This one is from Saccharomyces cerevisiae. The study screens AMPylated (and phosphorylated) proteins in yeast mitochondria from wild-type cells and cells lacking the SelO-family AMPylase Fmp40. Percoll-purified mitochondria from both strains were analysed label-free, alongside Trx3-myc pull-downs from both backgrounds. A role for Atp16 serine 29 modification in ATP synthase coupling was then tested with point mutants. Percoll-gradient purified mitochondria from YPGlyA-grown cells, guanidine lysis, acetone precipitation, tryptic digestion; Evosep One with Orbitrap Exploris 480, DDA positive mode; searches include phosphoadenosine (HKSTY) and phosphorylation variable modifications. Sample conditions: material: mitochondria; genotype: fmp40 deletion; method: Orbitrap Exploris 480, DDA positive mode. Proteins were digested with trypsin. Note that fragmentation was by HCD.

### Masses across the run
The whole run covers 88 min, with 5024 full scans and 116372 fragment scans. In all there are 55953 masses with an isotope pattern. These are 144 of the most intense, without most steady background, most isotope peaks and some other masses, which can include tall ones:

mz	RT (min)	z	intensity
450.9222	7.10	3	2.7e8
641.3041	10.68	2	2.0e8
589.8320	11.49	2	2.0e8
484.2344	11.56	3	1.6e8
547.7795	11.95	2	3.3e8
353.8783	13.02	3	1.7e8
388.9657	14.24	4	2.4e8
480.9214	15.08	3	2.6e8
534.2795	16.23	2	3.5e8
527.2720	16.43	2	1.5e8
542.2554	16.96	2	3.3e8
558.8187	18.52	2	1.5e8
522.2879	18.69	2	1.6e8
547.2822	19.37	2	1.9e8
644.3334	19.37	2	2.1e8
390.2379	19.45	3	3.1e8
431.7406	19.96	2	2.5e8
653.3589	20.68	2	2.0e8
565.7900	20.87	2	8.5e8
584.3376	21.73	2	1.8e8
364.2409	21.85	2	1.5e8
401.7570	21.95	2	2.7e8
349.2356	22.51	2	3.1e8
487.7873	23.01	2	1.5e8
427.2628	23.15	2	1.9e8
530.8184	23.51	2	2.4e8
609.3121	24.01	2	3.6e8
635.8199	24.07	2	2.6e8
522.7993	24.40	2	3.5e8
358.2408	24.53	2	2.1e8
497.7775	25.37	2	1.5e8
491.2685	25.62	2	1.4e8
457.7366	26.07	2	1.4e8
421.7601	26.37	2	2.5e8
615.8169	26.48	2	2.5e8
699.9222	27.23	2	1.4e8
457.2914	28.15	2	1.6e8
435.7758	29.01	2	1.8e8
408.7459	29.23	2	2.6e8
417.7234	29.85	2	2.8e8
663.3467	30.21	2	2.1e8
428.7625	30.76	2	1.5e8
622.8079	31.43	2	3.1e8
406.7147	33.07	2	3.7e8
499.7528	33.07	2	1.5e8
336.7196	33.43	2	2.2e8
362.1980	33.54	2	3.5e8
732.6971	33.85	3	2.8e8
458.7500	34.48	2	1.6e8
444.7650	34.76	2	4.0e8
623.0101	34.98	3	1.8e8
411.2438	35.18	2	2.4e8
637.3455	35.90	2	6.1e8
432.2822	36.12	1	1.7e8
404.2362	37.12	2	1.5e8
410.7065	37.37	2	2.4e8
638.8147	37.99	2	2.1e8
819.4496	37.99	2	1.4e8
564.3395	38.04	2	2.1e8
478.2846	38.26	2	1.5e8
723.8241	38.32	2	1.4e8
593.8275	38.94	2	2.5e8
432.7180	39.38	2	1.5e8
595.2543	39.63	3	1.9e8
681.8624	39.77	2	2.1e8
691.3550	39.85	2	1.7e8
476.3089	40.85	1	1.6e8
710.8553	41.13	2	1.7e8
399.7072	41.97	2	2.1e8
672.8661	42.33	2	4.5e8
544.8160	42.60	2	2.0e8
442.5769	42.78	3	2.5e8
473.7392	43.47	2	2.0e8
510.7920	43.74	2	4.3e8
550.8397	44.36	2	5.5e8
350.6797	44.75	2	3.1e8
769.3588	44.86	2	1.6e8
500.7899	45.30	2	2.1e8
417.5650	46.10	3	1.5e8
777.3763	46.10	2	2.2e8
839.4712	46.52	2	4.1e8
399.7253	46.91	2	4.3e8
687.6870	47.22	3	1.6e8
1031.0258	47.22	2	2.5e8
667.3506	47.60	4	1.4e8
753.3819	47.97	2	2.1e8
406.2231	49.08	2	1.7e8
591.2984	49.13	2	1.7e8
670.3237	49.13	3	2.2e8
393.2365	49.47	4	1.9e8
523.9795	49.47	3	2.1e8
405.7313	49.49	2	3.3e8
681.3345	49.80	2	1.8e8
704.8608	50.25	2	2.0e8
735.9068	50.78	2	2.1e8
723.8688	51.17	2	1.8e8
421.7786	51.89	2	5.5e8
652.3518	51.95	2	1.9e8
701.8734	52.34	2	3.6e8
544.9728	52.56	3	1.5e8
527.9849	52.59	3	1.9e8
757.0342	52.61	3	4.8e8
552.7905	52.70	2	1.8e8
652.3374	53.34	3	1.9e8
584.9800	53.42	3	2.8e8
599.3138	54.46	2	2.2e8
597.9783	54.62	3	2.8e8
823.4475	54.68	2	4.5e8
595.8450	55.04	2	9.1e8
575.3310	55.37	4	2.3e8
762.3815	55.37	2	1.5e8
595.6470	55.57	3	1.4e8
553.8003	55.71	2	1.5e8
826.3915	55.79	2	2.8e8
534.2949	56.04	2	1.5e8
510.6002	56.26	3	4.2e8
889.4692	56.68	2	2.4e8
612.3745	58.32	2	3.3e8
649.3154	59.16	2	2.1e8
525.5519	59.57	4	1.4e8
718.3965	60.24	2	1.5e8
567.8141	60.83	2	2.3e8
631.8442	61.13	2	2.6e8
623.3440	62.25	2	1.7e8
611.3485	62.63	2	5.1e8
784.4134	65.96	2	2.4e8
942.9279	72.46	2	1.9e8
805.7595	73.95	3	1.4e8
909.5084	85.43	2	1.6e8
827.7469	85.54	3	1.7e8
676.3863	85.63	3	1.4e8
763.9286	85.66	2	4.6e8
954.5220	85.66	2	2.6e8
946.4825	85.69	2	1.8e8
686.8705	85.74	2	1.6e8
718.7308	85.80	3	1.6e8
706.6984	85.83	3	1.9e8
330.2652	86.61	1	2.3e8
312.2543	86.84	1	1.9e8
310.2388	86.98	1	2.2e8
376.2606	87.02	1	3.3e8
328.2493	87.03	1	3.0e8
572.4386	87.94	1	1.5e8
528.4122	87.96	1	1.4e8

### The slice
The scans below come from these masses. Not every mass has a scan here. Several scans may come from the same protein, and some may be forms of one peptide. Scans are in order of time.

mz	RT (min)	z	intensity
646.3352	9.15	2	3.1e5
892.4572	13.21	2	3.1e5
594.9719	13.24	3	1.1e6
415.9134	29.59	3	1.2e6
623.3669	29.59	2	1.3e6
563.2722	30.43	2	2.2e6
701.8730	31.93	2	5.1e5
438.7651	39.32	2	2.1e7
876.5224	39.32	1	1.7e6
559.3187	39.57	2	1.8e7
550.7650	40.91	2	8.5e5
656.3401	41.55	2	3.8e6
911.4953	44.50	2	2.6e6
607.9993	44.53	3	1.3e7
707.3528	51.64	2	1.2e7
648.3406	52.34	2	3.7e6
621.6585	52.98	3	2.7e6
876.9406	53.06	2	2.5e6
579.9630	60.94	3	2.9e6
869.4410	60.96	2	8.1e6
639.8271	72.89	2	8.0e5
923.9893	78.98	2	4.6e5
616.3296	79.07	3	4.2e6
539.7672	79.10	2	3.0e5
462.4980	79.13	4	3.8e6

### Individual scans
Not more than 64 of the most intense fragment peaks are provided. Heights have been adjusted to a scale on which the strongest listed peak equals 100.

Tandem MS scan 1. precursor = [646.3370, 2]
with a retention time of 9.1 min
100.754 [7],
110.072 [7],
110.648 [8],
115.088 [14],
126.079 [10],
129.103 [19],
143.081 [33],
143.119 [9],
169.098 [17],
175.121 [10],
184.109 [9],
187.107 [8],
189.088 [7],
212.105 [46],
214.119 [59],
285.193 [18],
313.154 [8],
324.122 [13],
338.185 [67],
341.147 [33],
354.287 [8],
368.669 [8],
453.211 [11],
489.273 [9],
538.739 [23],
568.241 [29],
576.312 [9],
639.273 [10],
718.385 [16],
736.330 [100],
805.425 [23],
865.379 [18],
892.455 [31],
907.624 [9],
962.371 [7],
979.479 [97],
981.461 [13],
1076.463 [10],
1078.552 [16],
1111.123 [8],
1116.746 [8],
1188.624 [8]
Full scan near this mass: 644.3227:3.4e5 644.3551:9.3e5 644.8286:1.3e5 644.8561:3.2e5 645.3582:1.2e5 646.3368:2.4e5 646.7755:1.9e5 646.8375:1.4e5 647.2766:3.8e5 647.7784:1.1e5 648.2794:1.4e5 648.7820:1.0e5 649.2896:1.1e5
Likeliest peptide: AAAVSSSAASAGVSR (99%)
From: Uncharacterized protein YJL133C-A (YJL133C-A, Q3E7A3)
Interpreted peaks: a2 (115.088); b2 (143.081); y1 (175.121); b3 (214.119); y5 (489.273); y6 (576.312); y8 (718.385); y9 (805.425); y10 (892.455); y11 (979.479); y12 (1078.552)

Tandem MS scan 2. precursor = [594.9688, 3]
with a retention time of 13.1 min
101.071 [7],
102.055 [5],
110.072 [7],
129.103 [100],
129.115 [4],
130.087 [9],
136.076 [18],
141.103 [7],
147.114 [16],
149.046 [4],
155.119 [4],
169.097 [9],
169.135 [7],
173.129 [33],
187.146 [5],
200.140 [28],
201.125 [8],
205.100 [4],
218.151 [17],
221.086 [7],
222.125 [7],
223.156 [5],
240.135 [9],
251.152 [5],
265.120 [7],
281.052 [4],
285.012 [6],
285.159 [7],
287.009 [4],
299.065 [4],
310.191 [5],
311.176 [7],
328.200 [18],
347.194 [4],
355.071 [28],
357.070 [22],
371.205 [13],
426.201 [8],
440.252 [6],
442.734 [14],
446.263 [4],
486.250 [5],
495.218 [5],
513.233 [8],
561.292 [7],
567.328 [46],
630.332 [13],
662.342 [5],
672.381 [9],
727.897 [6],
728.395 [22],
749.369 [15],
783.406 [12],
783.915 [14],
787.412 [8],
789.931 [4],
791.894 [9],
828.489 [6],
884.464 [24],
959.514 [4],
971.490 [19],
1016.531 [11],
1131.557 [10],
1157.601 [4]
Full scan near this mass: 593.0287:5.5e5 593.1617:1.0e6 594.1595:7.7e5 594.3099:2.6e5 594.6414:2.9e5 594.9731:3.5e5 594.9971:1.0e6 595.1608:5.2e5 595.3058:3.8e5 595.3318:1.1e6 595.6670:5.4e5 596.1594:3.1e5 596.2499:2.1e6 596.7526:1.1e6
Likeliest peptide: TVPAAADSVSPDSQRPGK (90%)
From: Iron-sulfur assembly protein 1 (ISA1, Q07821)
Interpreted peaks: imm. Q (101.071); y1-H2O (129.103); imm. R (129.115); y1-NH3 (130.087); y1 (147.114); a2 (173.129); b2 (201.125); internal PAA (240.135); internal PAAAD (426.201); b5 (440.252); y8++ (442.734); y9++ (486.250); internal PAAADS (513.233); y17+++ (561.292); y6 (672.381); y7 (787.412); y16++ (791.894); y8 (884.464); y9 (971.490); y11 (1157.601)

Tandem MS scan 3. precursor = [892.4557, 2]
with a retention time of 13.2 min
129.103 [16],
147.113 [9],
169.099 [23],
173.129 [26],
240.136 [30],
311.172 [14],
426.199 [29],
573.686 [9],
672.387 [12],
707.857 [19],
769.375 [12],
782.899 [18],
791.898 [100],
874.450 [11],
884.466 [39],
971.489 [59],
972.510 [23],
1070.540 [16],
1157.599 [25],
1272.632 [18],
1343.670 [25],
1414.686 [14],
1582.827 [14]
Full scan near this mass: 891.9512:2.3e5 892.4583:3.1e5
Likeliest peptide: TVPAAADSVSPDSQRPGK as its M+1 isotope (99%)
From: Iron-sulfur assembly protein 1 (ISA1, Q07821)
Interpreted peaks: y1-H2O (129.103); y1 (147.113); internal PA (169.099); a2 (173.129); internal PAA (240.136); internal PAAA (311.172); internal PAAAD (426.199); y6 (672.387); y14++ (707.857); y16-H2O++ (782.899); y16++ (791.898); y8 (884.466); y9 (971.489); y10 (1070.540); y11 (1157.599); y12 (1272.632); y13 (1343.670); y14 (1414.686)

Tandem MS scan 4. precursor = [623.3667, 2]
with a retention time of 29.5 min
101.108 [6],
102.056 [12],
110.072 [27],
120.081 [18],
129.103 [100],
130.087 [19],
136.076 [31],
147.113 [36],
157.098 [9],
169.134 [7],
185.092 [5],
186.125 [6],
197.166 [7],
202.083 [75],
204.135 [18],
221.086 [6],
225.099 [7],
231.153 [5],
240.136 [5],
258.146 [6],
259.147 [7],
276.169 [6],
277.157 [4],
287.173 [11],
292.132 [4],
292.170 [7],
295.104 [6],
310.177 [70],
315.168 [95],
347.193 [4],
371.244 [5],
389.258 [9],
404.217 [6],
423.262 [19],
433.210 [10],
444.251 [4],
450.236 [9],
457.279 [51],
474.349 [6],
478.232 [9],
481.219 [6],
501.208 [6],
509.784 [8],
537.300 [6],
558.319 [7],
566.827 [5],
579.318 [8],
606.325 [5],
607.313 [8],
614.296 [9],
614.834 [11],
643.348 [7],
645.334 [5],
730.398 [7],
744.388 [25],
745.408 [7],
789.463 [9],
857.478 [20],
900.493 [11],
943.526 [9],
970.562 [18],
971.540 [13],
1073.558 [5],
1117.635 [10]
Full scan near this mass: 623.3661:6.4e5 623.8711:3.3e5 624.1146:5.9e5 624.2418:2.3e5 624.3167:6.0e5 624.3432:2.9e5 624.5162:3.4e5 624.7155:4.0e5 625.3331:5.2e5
Likeliest peptide: KFIITGEPGVGK (99%)
From: Small ribosomal subunit protein mS29 (RSM23, Q01163)
Interpreted peaks: a1 (101.108); imm. E (102.056); imm. F (120.081); y1-H2O (129.103); y1-NH3 (130.087); y1 (147.113); y2-H2O (186.125); y2 (204.135); b2-NH3 (259.147); b2 (276.169); b3-H2O (371.244); b3 (389.258); y5 (457.279); y7 (643.348); y8 (744.388); b7 (789.463); y9 (857.478); b9 (943.526); y10 (970.562); y11 (1117.635)

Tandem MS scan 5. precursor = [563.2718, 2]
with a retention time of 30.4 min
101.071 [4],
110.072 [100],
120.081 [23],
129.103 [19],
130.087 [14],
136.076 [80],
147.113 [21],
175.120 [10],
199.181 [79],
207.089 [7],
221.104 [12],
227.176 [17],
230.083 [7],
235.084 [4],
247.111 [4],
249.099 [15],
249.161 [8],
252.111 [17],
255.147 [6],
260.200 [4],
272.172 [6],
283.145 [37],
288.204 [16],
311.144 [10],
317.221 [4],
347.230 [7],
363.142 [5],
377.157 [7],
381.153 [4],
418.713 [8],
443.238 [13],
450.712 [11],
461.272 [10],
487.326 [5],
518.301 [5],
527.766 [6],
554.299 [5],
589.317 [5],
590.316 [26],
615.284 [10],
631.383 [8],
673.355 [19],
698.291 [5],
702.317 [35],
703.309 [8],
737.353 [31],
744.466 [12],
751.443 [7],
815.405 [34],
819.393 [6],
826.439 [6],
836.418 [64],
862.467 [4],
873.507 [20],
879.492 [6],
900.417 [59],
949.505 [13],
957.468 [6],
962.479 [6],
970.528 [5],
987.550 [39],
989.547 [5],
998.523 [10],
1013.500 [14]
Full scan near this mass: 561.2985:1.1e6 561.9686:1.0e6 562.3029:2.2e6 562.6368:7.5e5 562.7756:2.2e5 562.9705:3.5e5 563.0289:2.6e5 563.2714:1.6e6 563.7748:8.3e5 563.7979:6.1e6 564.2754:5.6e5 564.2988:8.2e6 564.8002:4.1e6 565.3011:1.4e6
Likeliest peptide: YFLSGN(+0.98)GNPR (98%)
From: Small ribosomal subunit protein mS29 (RSM23, Q01163)
Interpreted peaks: imm. F (120.081); imm. Y (136.076); y1 (175.120); y2-NH3 (255.147); y2 (272.172); a2 (283.145); b2 (311.144); y4 (443.238); y6 (615.284); y7 (702.317); y8 (815.405); y9 (962.479)

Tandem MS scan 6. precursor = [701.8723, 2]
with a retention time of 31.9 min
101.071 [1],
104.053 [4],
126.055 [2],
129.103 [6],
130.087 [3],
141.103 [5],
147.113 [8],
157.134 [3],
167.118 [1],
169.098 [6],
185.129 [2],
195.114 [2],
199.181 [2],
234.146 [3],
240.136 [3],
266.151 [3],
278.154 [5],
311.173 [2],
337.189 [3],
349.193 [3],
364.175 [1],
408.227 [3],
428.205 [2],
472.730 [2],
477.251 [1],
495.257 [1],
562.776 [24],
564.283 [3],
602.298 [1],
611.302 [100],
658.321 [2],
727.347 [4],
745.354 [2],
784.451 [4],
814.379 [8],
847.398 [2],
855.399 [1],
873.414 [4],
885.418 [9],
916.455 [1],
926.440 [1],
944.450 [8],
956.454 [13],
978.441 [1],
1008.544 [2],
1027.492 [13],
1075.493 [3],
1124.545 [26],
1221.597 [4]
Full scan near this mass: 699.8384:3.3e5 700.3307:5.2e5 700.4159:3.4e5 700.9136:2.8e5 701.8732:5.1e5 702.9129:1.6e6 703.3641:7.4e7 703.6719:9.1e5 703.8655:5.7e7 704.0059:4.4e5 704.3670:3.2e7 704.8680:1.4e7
Likeliest peptide: LLSQAHAYAVDSK (25%)
From: Small ribosomal subunit protein mS29 (RSM23, Q01163), if the peptide is right
Interpreted peaks: imm. Q (101.071); y1-H2O (129.103); y1-NH3 (130.087); y1 (147.113); a2 (199.181); y2 (234.146); y9-NH3++ (472.730); y8-NH3 (873.414); y9-NH3 (944.450)

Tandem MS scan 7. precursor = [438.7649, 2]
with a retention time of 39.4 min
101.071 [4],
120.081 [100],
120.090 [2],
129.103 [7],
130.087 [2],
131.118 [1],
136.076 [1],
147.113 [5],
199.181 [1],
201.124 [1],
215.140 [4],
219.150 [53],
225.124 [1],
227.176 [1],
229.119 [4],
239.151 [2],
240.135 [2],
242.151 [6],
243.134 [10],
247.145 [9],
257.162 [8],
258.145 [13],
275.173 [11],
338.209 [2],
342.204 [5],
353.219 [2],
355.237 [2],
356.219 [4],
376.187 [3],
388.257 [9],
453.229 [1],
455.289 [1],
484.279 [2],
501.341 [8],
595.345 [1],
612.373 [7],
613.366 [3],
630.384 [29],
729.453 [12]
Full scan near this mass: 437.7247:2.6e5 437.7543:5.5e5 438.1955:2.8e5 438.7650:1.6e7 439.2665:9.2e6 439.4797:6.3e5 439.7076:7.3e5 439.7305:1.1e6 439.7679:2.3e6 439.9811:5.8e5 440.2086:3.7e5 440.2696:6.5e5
Likeliest peptide: FVELLQK (99%)
From: Small ribosomal subunit protein mS29 (RSM23, Q01163)
Interpreted peaks: imm. Q (101.071); imm. F (120.081); y1-H2O (129.103); y1-NH3 (130.087); y1 (147.113); internal LL-CO (199.181); internal VE-CO (201.124); internal EL-CO (215.140); a2 (219.150); internal EL-H2O (225.124); internal LL (227.176); internal VE (229.119); internal LQ (242.151); internal EL (243.134); b2 (247.145); y2-H2O (257.162); y2-NH3 (258.145); y2 (275.173); internal ELL-H2O (338.209); internal VEL (342.204); internal LLQ (355.237); internal ELL (356.219); b3 (376.187); y3 (388.257); internal VELL (455.289); internal ELLQ (484.279); y4 (501.341); y5-H2O (612.373); y5 (630.384); y6 (729.453)

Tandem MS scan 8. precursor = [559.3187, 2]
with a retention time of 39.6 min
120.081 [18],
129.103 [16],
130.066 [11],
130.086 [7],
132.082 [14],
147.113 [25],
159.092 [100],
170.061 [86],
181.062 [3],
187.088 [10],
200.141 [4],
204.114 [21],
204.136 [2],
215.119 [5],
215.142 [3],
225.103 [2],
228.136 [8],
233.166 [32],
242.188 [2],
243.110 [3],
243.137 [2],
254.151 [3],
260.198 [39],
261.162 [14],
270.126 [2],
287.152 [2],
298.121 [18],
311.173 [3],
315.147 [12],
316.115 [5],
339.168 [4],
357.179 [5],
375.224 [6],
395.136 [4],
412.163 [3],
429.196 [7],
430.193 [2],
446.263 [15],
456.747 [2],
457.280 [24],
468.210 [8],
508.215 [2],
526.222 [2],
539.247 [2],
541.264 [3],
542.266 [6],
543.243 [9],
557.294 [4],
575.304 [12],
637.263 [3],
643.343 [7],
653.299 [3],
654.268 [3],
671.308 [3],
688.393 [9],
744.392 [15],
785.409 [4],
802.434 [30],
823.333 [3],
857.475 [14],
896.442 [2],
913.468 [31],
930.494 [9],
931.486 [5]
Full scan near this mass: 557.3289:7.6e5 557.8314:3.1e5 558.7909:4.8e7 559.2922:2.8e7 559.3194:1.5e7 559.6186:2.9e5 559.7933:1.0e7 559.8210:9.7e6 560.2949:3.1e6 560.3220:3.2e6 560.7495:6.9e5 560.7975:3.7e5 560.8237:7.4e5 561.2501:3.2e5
Relative to scan 4, the neutral mass is about 128.10 Da lighter. Recurring here: scan 4's y1, y2, y5, y7, y8 and y9. Moved by the same mass: that scan's b3 to 261.162 (b2 here).
Likeliest peptide: FIITGEPGVGK (99%)
From: Small ribosomal subunit protein mS29 (RSM23, Q01163)
Interpreted peaks: imm. F (120.081); y1-H2O (129.103); y1-NH3 (130.086); y1 (147.113); y2 (204.136); a2 (233.166); internal PGV (254.151); b2 (261.162); internal PGVG (311.173); y5 (457.280); y7 (643.343); y8 (744.392); y9 (857.475)
Further peaks fit a co-eluting peptide: WQNLEADIK, 2+, precursor 558.79. Ions: y2 (260.198); b2 (315.147); y3 (375.224); y4 (446.263); y5 (575.304); y6 (688.393); y7 (802.434); y8 (930.494)

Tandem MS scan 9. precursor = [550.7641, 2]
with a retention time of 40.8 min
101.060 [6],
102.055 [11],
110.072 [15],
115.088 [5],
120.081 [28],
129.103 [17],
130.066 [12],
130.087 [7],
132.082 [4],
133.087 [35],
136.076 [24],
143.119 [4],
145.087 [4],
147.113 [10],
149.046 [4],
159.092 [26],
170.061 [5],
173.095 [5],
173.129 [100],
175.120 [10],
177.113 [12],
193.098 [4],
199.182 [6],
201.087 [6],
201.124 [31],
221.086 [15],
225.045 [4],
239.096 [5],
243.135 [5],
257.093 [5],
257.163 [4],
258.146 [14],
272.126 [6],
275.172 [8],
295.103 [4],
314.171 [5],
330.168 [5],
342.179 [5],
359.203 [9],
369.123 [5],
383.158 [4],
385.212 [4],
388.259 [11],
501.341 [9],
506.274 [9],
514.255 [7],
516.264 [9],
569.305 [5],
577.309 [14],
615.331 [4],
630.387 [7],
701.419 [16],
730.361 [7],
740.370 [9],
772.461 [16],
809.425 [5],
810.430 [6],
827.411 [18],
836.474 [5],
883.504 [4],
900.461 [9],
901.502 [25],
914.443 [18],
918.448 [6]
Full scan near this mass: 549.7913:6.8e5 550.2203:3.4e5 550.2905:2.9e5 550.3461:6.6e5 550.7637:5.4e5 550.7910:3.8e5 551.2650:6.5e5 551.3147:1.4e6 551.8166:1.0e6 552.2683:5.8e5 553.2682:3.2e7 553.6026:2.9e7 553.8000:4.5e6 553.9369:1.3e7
Likeliest peptide: WSSYAFPSR (99%)
From: Iron-sulfur assembly protein 1 (ISA1, Q07821)
Interpreted peaks: imm. F (120.081); imm. Y (136.076); imm. W (159.092); y1 (175.120); y3-NH3 (342.179); y3 (359.203); y4 (506.274); y5 (577.309); y6 (740.370); y7 (827.411); y8 (914.443)

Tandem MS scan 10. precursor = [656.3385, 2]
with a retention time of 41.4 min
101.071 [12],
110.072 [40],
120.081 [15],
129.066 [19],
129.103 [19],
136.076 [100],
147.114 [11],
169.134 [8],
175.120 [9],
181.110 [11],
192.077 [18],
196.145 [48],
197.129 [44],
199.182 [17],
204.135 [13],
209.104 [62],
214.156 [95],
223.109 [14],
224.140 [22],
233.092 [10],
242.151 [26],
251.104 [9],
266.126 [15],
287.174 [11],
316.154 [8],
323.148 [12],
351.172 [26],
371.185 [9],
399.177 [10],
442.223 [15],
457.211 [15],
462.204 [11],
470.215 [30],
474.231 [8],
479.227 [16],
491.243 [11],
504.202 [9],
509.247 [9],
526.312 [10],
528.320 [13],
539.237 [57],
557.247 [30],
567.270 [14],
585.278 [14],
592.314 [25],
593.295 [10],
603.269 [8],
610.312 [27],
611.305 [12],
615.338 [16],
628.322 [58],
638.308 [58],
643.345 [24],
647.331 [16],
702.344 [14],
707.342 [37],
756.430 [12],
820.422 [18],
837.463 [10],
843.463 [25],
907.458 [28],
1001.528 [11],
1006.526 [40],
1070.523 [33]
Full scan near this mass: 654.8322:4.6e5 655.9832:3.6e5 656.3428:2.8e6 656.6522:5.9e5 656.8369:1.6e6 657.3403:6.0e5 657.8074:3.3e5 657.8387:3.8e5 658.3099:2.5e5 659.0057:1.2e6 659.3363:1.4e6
Likeliest peptide: QIYSLDLQM(+15.99)GK (99%)
From: Small ribosomal subunit protein mS29 (RSM23, Q01163)
Interpreted peaks: a1 (101.071); y1-H2O (129.103); imm. Y (136.076); y1 (147.114); y2 (204.135); a2 (214.156); b2-H2O (224.140); b2 (242.151); y3-CH4SO (287.174); internal SLD (316.154); y3 (351.172); y4-NH3 (462.204); b4-H2O (474.231); y4 (479.227); y5 (592.314); y6-CH4SO (643.345); parent-H2O++ (647.331); b6-H2O (702.344); y6 (707.342); y7-CH4SO (756.430); y7 (820.422); y8-CH4SO (843.463); y8 (907.458); y9-CH4SO (1006.526); y9 (1070.523)

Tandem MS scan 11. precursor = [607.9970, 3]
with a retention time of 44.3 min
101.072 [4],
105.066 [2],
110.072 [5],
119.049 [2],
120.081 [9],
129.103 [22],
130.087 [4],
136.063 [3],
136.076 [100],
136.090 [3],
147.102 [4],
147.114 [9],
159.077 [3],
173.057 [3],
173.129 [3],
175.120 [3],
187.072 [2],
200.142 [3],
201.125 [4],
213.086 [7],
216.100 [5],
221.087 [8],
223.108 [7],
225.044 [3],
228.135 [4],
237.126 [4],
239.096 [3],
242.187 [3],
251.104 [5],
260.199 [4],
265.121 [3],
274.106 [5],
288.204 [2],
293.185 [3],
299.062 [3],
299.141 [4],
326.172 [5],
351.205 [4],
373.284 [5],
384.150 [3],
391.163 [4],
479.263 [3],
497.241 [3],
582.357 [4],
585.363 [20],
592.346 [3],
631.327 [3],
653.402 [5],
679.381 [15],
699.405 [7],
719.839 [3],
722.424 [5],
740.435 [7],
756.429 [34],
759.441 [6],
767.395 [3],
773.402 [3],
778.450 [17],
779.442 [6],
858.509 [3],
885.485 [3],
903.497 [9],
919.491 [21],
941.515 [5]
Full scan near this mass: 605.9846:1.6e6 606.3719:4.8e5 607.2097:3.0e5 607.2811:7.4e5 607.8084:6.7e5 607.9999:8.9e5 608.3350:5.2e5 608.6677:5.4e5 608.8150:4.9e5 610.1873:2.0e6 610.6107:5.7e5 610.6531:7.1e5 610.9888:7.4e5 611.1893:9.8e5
Likeliest peptide: LKGPSVASYYGNPDILK (99%)
From: Small ribosomal subunit protein mS33 (RSM27, P53305)
Interpreted peaks: y1-H2O (129.103); y1-NH3 (130.087); imm. Y (136.076); y1 (147.114); internal AS (159.077); internal PD (213.086); internal SY-CO (223.108); b2 (242.187); internal SY (251.104); y2 (260.199); y5++ (293.185); internal PDI (326.172); y3 (373.284); y5 (585.363); b7 (653.402); y6 (699.405); b8-H2O (722.424); b8 (740.435); y7 (756.429); b9-H2O (885.485); b9 (903.497); y8 (919.491)

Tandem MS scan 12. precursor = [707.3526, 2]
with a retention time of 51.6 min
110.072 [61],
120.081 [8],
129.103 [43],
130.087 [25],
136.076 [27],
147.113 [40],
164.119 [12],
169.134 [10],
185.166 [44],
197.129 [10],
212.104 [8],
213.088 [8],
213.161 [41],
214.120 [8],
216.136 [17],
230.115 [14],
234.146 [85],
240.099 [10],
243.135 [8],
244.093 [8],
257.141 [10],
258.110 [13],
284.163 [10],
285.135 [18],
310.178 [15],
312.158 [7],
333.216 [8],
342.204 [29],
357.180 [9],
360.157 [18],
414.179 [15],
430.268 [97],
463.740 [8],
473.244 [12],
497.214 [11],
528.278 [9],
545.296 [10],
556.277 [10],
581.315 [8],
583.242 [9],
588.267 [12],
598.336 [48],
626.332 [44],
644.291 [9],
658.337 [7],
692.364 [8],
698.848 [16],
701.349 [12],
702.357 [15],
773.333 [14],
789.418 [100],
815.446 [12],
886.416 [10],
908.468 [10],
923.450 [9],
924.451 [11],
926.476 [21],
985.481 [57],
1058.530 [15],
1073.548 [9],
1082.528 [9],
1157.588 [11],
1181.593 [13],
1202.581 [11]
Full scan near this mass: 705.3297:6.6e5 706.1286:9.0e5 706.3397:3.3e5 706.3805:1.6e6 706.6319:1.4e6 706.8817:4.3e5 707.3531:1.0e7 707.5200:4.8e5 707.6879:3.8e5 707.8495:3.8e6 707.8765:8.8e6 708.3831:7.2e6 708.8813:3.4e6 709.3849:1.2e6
Likeliest peptide: QEVNELIDYYK (99%)
From: Small ribosomal subunit protein mS29 (RSM23, Q01163)
Interpreted peaks: y1-H2O (129.103); y1-NH3 (130.087); imm. Y (136.076); y1 (147.113); a2 (230.115); b2-H2O (240.099); b2 (258.110); y2 (310.178); b3 (357.180); y7-NH3++ (463.740); y3 (473.244); b5-NH3 (583.242); y4 (588.267); parent-NH3++ (698.848); y5 (701.349); b8-H2O (923.450); b8-NH3 (924.451)

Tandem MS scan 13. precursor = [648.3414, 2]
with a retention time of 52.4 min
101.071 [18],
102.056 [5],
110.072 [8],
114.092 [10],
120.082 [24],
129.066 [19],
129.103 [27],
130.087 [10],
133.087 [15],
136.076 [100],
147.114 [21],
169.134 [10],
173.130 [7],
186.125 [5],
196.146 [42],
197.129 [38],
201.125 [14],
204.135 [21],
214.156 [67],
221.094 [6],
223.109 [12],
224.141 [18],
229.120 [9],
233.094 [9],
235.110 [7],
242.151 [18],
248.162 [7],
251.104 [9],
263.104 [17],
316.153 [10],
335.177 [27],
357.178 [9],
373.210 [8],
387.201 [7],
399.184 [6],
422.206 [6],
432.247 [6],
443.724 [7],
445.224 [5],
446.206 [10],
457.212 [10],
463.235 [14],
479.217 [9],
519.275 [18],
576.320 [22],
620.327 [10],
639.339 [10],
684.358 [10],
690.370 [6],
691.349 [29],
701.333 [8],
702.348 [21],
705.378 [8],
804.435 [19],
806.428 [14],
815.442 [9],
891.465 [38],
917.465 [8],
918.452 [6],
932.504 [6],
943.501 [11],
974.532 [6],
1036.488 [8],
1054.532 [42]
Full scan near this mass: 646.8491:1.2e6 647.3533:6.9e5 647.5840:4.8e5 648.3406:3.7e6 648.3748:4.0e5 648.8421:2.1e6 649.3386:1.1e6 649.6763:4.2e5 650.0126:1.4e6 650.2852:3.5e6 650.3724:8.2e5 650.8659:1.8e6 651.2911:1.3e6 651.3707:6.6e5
Compared with scan 10, this peptide measures about 15.99 Da lighter. Shared peaks include that scan's b2, y1 and y2. Moved by the same mass: scan 10's y3 to 335.177, y4 to 463.235, y5 to 576.320, y6 to 691.349, y7 to 804.435.
Likeliest peptide: QIYSLDLQMGK (99%)
From: Small ribosomal subunit protein mS29 (RSM23, Q01163)
Interpreted peaks: a1 (101.071); y1-H2O (129.103); y1-NH3 (130.087); imm. Y (136.076); y1 (147.114); internal SL-CO (173.130); y2-H2O (186.125); internal SL (201.125); y2 (204.135); a2 (214.156); internal YS-CO (223.109); b2-H2O (224.141); internal LD (229.120); internal YS-H2O (233.094); b2 (242.151); internal YS (251.104); internal SLD (316.153); y3 (335.177); internal DLQ (357.178); b3-H2O (387.201); y4-H2O (445.224); y4-NH3 (446.206); y4 (463.235); internal YSLD (479.217); y5 (576.320); parent-H2O++ (639.339); y6 (691.349); b6-H2O (702.348); y7 (804.435); b7-H2O (815.442); y8 (891.465); b8-H2O (943.501); y9 (1054.532)

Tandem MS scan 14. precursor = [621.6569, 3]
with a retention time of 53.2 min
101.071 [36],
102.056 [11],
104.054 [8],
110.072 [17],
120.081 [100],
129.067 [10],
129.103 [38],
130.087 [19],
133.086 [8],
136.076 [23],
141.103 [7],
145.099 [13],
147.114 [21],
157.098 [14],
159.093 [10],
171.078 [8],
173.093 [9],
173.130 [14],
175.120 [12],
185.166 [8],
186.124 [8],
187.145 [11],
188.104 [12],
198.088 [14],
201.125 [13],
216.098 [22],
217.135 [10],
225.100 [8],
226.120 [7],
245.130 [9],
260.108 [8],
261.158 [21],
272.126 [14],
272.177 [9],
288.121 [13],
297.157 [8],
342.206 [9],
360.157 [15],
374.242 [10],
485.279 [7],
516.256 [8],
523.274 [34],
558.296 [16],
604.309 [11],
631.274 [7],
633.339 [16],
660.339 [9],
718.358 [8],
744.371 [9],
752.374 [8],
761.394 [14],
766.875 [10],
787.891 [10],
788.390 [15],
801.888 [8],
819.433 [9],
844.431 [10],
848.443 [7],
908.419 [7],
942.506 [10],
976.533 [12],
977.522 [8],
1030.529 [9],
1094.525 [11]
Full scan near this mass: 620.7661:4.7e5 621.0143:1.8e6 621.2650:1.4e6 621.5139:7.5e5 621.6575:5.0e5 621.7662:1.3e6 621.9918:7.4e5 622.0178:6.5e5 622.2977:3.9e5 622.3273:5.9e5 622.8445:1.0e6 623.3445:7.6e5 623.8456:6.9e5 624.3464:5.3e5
Likeliest peptide: NTVLDLLSVM(+15.99)THPHNR (99%)
From: Small ribosomal subunit protein mS29 (RSM23, Q01163)
Interpreted peaks: imm. M (104.054); imm. H (110.072); y1 (175.120); a2 (188.104); b2-H2O (198.088); b2 (216.098); b3-H2O (297.157); internal LDL (342.206); y4 (523.274); y10++ (604.309); y5 (660.339); y12++ (718.358); y6-NH3 (744.371); y6 (761.394); b14++ (787.891); b14++ M+1 (788.390); y7 (908.419); y9-CH4SO (1030.529); y9 (1094.525)

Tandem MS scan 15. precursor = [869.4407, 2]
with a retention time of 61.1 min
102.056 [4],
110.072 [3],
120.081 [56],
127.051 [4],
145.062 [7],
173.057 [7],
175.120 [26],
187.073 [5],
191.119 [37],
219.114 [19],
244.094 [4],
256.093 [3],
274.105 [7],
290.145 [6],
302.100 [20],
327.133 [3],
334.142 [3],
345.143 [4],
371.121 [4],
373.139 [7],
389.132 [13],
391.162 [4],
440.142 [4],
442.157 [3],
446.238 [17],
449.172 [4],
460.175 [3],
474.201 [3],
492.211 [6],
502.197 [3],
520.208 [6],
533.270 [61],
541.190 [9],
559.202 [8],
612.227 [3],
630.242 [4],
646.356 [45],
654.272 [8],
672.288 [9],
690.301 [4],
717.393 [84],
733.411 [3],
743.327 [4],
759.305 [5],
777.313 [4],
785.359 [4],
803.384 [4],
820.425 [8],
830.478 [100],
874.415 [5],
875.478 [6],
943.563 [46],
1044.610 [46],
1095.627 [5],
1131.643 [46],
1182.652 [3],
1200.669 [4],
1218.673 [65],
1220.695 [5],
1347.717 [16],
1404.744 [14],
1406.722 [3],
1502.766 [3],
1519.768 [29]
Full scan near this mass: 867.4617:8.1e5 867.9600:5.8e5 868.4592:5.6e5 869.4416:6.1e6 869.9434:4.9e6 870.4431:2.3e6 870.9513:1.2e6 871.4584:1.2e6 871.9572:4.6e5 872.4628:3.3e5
Likeliest peptide: FAN(+0.98)GESSTILAISGVDR (99%)
From: Small ribosomal subunit protein mS29 (RSM23, Q01163)
Interpreted peaks: imm. E (102.056); imm. F (120.081); internal SG-H2O (127.051); internal SG (145.062); internal N(+0.98)G (173.057); y1 (175.120); internal AN(+0.98) (187.073); a2 (191.119); b2 (219.114); internal AN(+0.98)G (244.094); internal GES-H2O (256.093); internal GES (274.105); y2 (290.145); internal N(+0.98)GE (302.100); b3 (334.142); internal AN(+0.98)GE (373.139); internal N(+0.98)GES (389.132); b4 (391.162); y4 (446.238); a5 (492.211); b5-H2O (502.197); b5 (520.208); y5 (533.270); y6 (646.356); y7 (717.393); b8-H2O (777.313); y8 (830.478); y9 (943.563); y10 (1044.610); y11 (1131.643); y12-H2O (1200.669); y12 (1218.673); y13 (1347.717); y14 (1404.744); y15 (1519.768)

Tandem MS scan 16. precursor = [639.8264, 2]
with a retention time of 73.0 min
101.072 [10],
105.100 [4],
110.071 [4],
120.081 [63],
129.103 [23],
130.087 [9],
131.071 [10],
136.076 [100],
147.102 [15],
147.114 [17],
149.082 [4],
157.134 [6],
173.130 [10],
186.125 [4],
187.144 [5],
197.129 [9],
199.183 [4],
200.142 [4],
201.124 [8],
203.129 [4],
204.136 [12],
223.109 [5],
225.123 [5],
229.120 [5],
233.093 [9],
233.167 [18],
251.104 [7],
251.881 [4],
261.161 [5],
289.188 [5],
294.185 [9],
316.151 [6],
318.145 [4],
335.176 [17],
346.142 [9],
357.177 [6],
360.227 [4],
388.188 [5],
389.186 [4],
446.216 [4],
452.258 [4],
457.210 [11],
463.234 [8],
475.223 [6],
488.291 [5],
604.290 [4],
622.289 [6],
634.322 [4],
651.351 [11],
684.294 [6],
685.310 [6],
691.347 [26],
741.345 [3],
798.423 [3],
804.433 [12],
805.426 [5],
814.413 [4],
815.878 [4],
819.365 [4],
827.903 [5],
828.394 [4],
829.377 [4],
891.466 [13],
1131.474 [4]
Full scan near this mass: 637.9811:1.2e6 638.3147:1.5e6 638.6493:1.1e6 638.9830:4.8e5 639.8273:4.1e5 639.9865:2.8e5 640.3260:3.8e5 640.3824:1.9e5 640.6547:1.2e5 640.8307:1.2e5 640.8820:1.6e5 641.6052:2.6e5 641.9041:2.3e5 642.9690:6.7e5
Compared with scan 13, the neutral mass is about 17.03 Da lighter. Shared peaks include scan 13's y1, y2, y3, y4, y6, y7 and y8. Moved by the same mass: scan 13's b2 to 225.123.
Likeliest peptide: (-17.03)-QIYSLDLQMGK (99%)
From: Small ribosomal subunit protein mS29 (RSM23, Q01163)
Interpreted peaks: imm. Q (101.072); y1-H2O (129.103); y1-NH3 (130.087); imm. Y (136.076); y1 (147.114); internal SL-CO (173.130); y2-H2O (186.125); a2 (197.129); internal SL (201.124); y2 (204.136); internal YS-CO (223.109); b2 (225.123); internal LD (229.120); internal YS-H2O (233.093); internal YS (251.104); internal SLD (316.151); y3-NH3 (318.145); y3 (335.176); internal DLQ (357.177); b3 (388.188); y4-NH3 (446.216); b4-H2O (457.210); y4 (463.234); b4 (475.223); y6 (691.347); y7 (804.433); y8 (891.466)

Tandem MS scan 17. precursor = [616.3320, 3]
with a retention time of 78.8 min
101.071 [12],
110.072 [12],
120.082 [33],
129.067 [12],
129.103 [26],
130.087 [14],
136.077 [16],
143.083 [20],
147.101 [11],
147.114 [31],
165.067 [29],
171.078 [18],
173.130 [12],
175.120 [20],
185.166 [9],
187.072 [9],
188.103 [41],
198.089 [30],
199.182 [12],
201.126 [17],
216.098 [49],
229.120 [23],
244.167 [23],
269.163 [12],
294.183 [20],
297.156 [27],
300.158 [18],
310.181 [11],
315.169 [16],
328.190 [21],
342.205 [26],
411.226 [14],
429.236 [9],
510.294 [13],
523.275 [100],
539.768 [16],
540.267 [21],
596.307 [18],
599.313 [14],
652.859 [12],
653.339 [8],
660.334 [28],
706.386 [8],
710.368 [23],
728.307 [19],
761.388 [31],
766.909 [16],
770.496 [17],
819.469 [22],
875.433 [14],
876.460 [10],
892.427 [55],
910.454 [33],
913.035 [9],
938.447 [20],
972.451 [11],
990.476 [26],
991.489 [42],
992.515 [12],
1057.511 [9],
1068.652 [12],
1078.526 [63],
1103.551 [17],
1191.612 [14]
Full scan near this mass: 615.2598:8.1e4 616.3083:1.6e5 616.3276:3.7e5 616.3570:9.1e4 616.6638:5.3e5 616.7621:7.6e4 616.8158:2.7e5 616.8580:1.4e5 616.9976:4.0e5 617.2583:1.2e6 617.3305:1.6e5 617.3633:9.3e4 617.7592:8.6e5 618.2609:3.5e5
Compared with scan 14, the neutral mass is about 15.97 Da lighter. Recurring here: scan 14's b2, y1, y4, y5 and y6. Shifted by that mass, divided by the ion's charge: scan 14's y7 to 892.427, y10++ to 596.307, y12++ to 710.368.
Likeliest peptide: NTVLDLLSVMTHPHNR (90%)
From: Small ribosomal subunit protein mS29 (RSM23, Q01163)
Interpreted peaks: imm. H (110.072); internal TV-CO (173.130); y1 (175.120); a2 (188.103); b2-H2O (198.089); internal TV (201.126); b2 (216.098); internal LD (229.120); b3-H2O (297.156); b3 (315.169); internal VLD (328.190); internal LDL (342.205); b4-NH3 (411.226); internal TVLD (429.236); y4 (523.275); y9++ (539.768); y9++ M+1 (540.267); y10++ (596.307); y11++ (652.859); y5 (660.334); y12++ (710.368); y6 (761.388); y13++ (766.909); y7 (892.427); y8 (991.489); y9 (1078.526); y10 (1191.612)

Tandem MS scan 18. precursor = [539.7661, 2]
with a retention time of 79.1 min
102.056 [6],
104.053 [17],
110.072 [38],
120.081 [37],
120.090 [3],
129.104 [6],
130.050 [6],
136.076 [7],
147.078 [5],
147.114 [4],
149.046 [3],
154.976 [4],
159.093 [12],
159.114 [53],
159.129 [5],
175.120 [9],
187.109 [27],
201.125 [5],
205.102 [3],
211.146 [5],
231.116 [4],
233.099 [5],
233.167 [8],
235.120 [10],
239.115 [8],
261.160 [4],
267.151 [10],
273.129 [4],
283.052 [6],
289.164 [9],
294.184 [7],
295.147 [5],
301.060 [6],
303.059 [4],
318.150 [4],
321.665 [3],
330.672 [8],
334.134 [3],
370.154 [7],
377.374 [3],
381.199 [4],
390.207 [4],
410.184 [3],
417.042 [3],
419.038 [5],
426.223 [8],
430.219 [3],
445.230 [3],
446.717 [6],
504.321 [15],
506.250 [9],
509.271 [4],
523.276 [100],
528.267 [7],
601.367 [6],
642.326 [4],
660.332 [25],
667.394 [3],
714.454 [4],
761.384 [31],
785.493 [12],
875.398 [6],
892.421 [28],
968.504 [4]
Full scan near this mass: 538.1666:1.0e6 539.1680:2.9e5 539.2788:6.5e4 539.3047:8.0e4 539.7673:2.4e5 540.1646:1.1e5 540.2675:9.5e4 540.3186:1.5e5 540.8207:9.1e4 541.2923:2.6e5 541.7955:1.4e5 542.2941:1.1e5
Relative to scan 17, the neutral mass is about 768.46 Da lighter. The two peak together, so the shorter may have broken off the longer in the ion source. Shared peaks include scan 17's y1, y4, y5, y6 and y7.
Likeliest peptide: SVMTHPHNR (99%)
From: Small ribosomal subunit protein mS29 (RSM23, Q01163)
Interpreted peaks: imm. M (104.053); imm. H (110.072); a2 (159.114); y1 (175.120); b2 (187.109); internal MT-CO (205.102); internal VM (231.116); internal MT (233.099); internal HP (235.120); internal TH (239.115); y2 (289.164); b3 (318.150); y5++ (330.672); internal MTH (370.154); y6++ (381.199); y3 (426.223); y7++ (446.717); y4-NH3 (506.250); y4 (523.276); y5 (660.332); y6 (761.384); y7-NH3 (875.398); y7 (892.421)

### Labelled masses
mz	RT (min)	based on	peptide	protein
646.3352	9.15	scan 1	AAAVSSSAASAGVSR	YJL133C-A
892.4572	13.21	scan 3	TVPAAADSVSPDSQRPGK as its M+1 isotope	ISA1
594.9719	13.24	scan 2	TVPAAADSVSPDSQRPGK	ISA1
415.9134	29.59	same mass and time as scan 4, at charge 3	KFIITGEPGVGK	RSM23
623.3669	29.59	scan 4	KFIITGEPGVGK	RSM23
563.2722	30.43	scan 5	YFLSGN(+0.98)GNPR	RSM23
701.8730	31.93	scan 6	LLSQAHAYAVDSK (only a guess)	RSM23, if the peptide is right
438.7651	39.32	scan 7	FVELLQK	RSM23
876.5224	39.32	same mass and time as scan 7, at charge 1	FVELLQK	RSM23
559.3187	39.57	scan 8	FIITGEPGVGK	RSM23
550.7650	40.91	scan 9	WSSYAFPSR	ISA1
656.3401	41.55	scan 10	QIYSLDLQM(+15.99)GK	RSM23
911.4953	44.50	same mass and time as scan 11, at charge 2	LKGPSVASYYGNPDILK	RSM27
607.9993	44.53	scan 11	LKGPSVASYYGNPDILK	RSM27
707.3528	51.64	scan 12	QEVNELIDYYK	RSM23
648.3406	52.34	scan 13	QIYSLDLQMGK	RSM23
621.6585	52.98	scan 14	NTVLDLLSVM(+15.99)THPHNR	RSM23
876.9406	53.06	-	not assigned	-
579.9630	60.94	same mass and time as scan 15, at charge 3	FAN(+0.98)GESSTILAISGVDR	RSM23
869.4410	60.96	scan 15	FAN(+0.98)GESSTILAISGVDR	RSM23
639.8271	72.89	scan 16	(-17.03)-QIYSLDLQMGK	RSM23
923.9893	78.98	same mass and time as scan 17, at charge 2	NTVLDLLSVMTHPHNR	RSM23
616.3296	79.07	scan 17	NTVLDLLSVMTHPHNR	RSM23
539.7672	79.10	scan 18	SVMTHPHNR	RSM23
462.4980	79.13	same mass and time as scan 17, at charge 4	NTVLDLLSVMTHPHNR	RSM23

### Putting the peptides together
- Scans 2, 3 and 9: 2 peptides of Iron-sulfur assembly protein 1 (ISA1, Q07821). These scans cover residues 50-67 and 89-97 of its 250 residues.
- Scans 4, 5, 7, 8, 10, 12, 13, 14, 15, 16, 17 and 18: 9 peptides of Small ribosomal subunit protein mS29 (RSM23, Q01163). These scans cover residues 145-156, 253-268, 312-322, 334-350, 377-383, 397-407 and 430-439 of its 450 residues. Scan 6 may belong here too.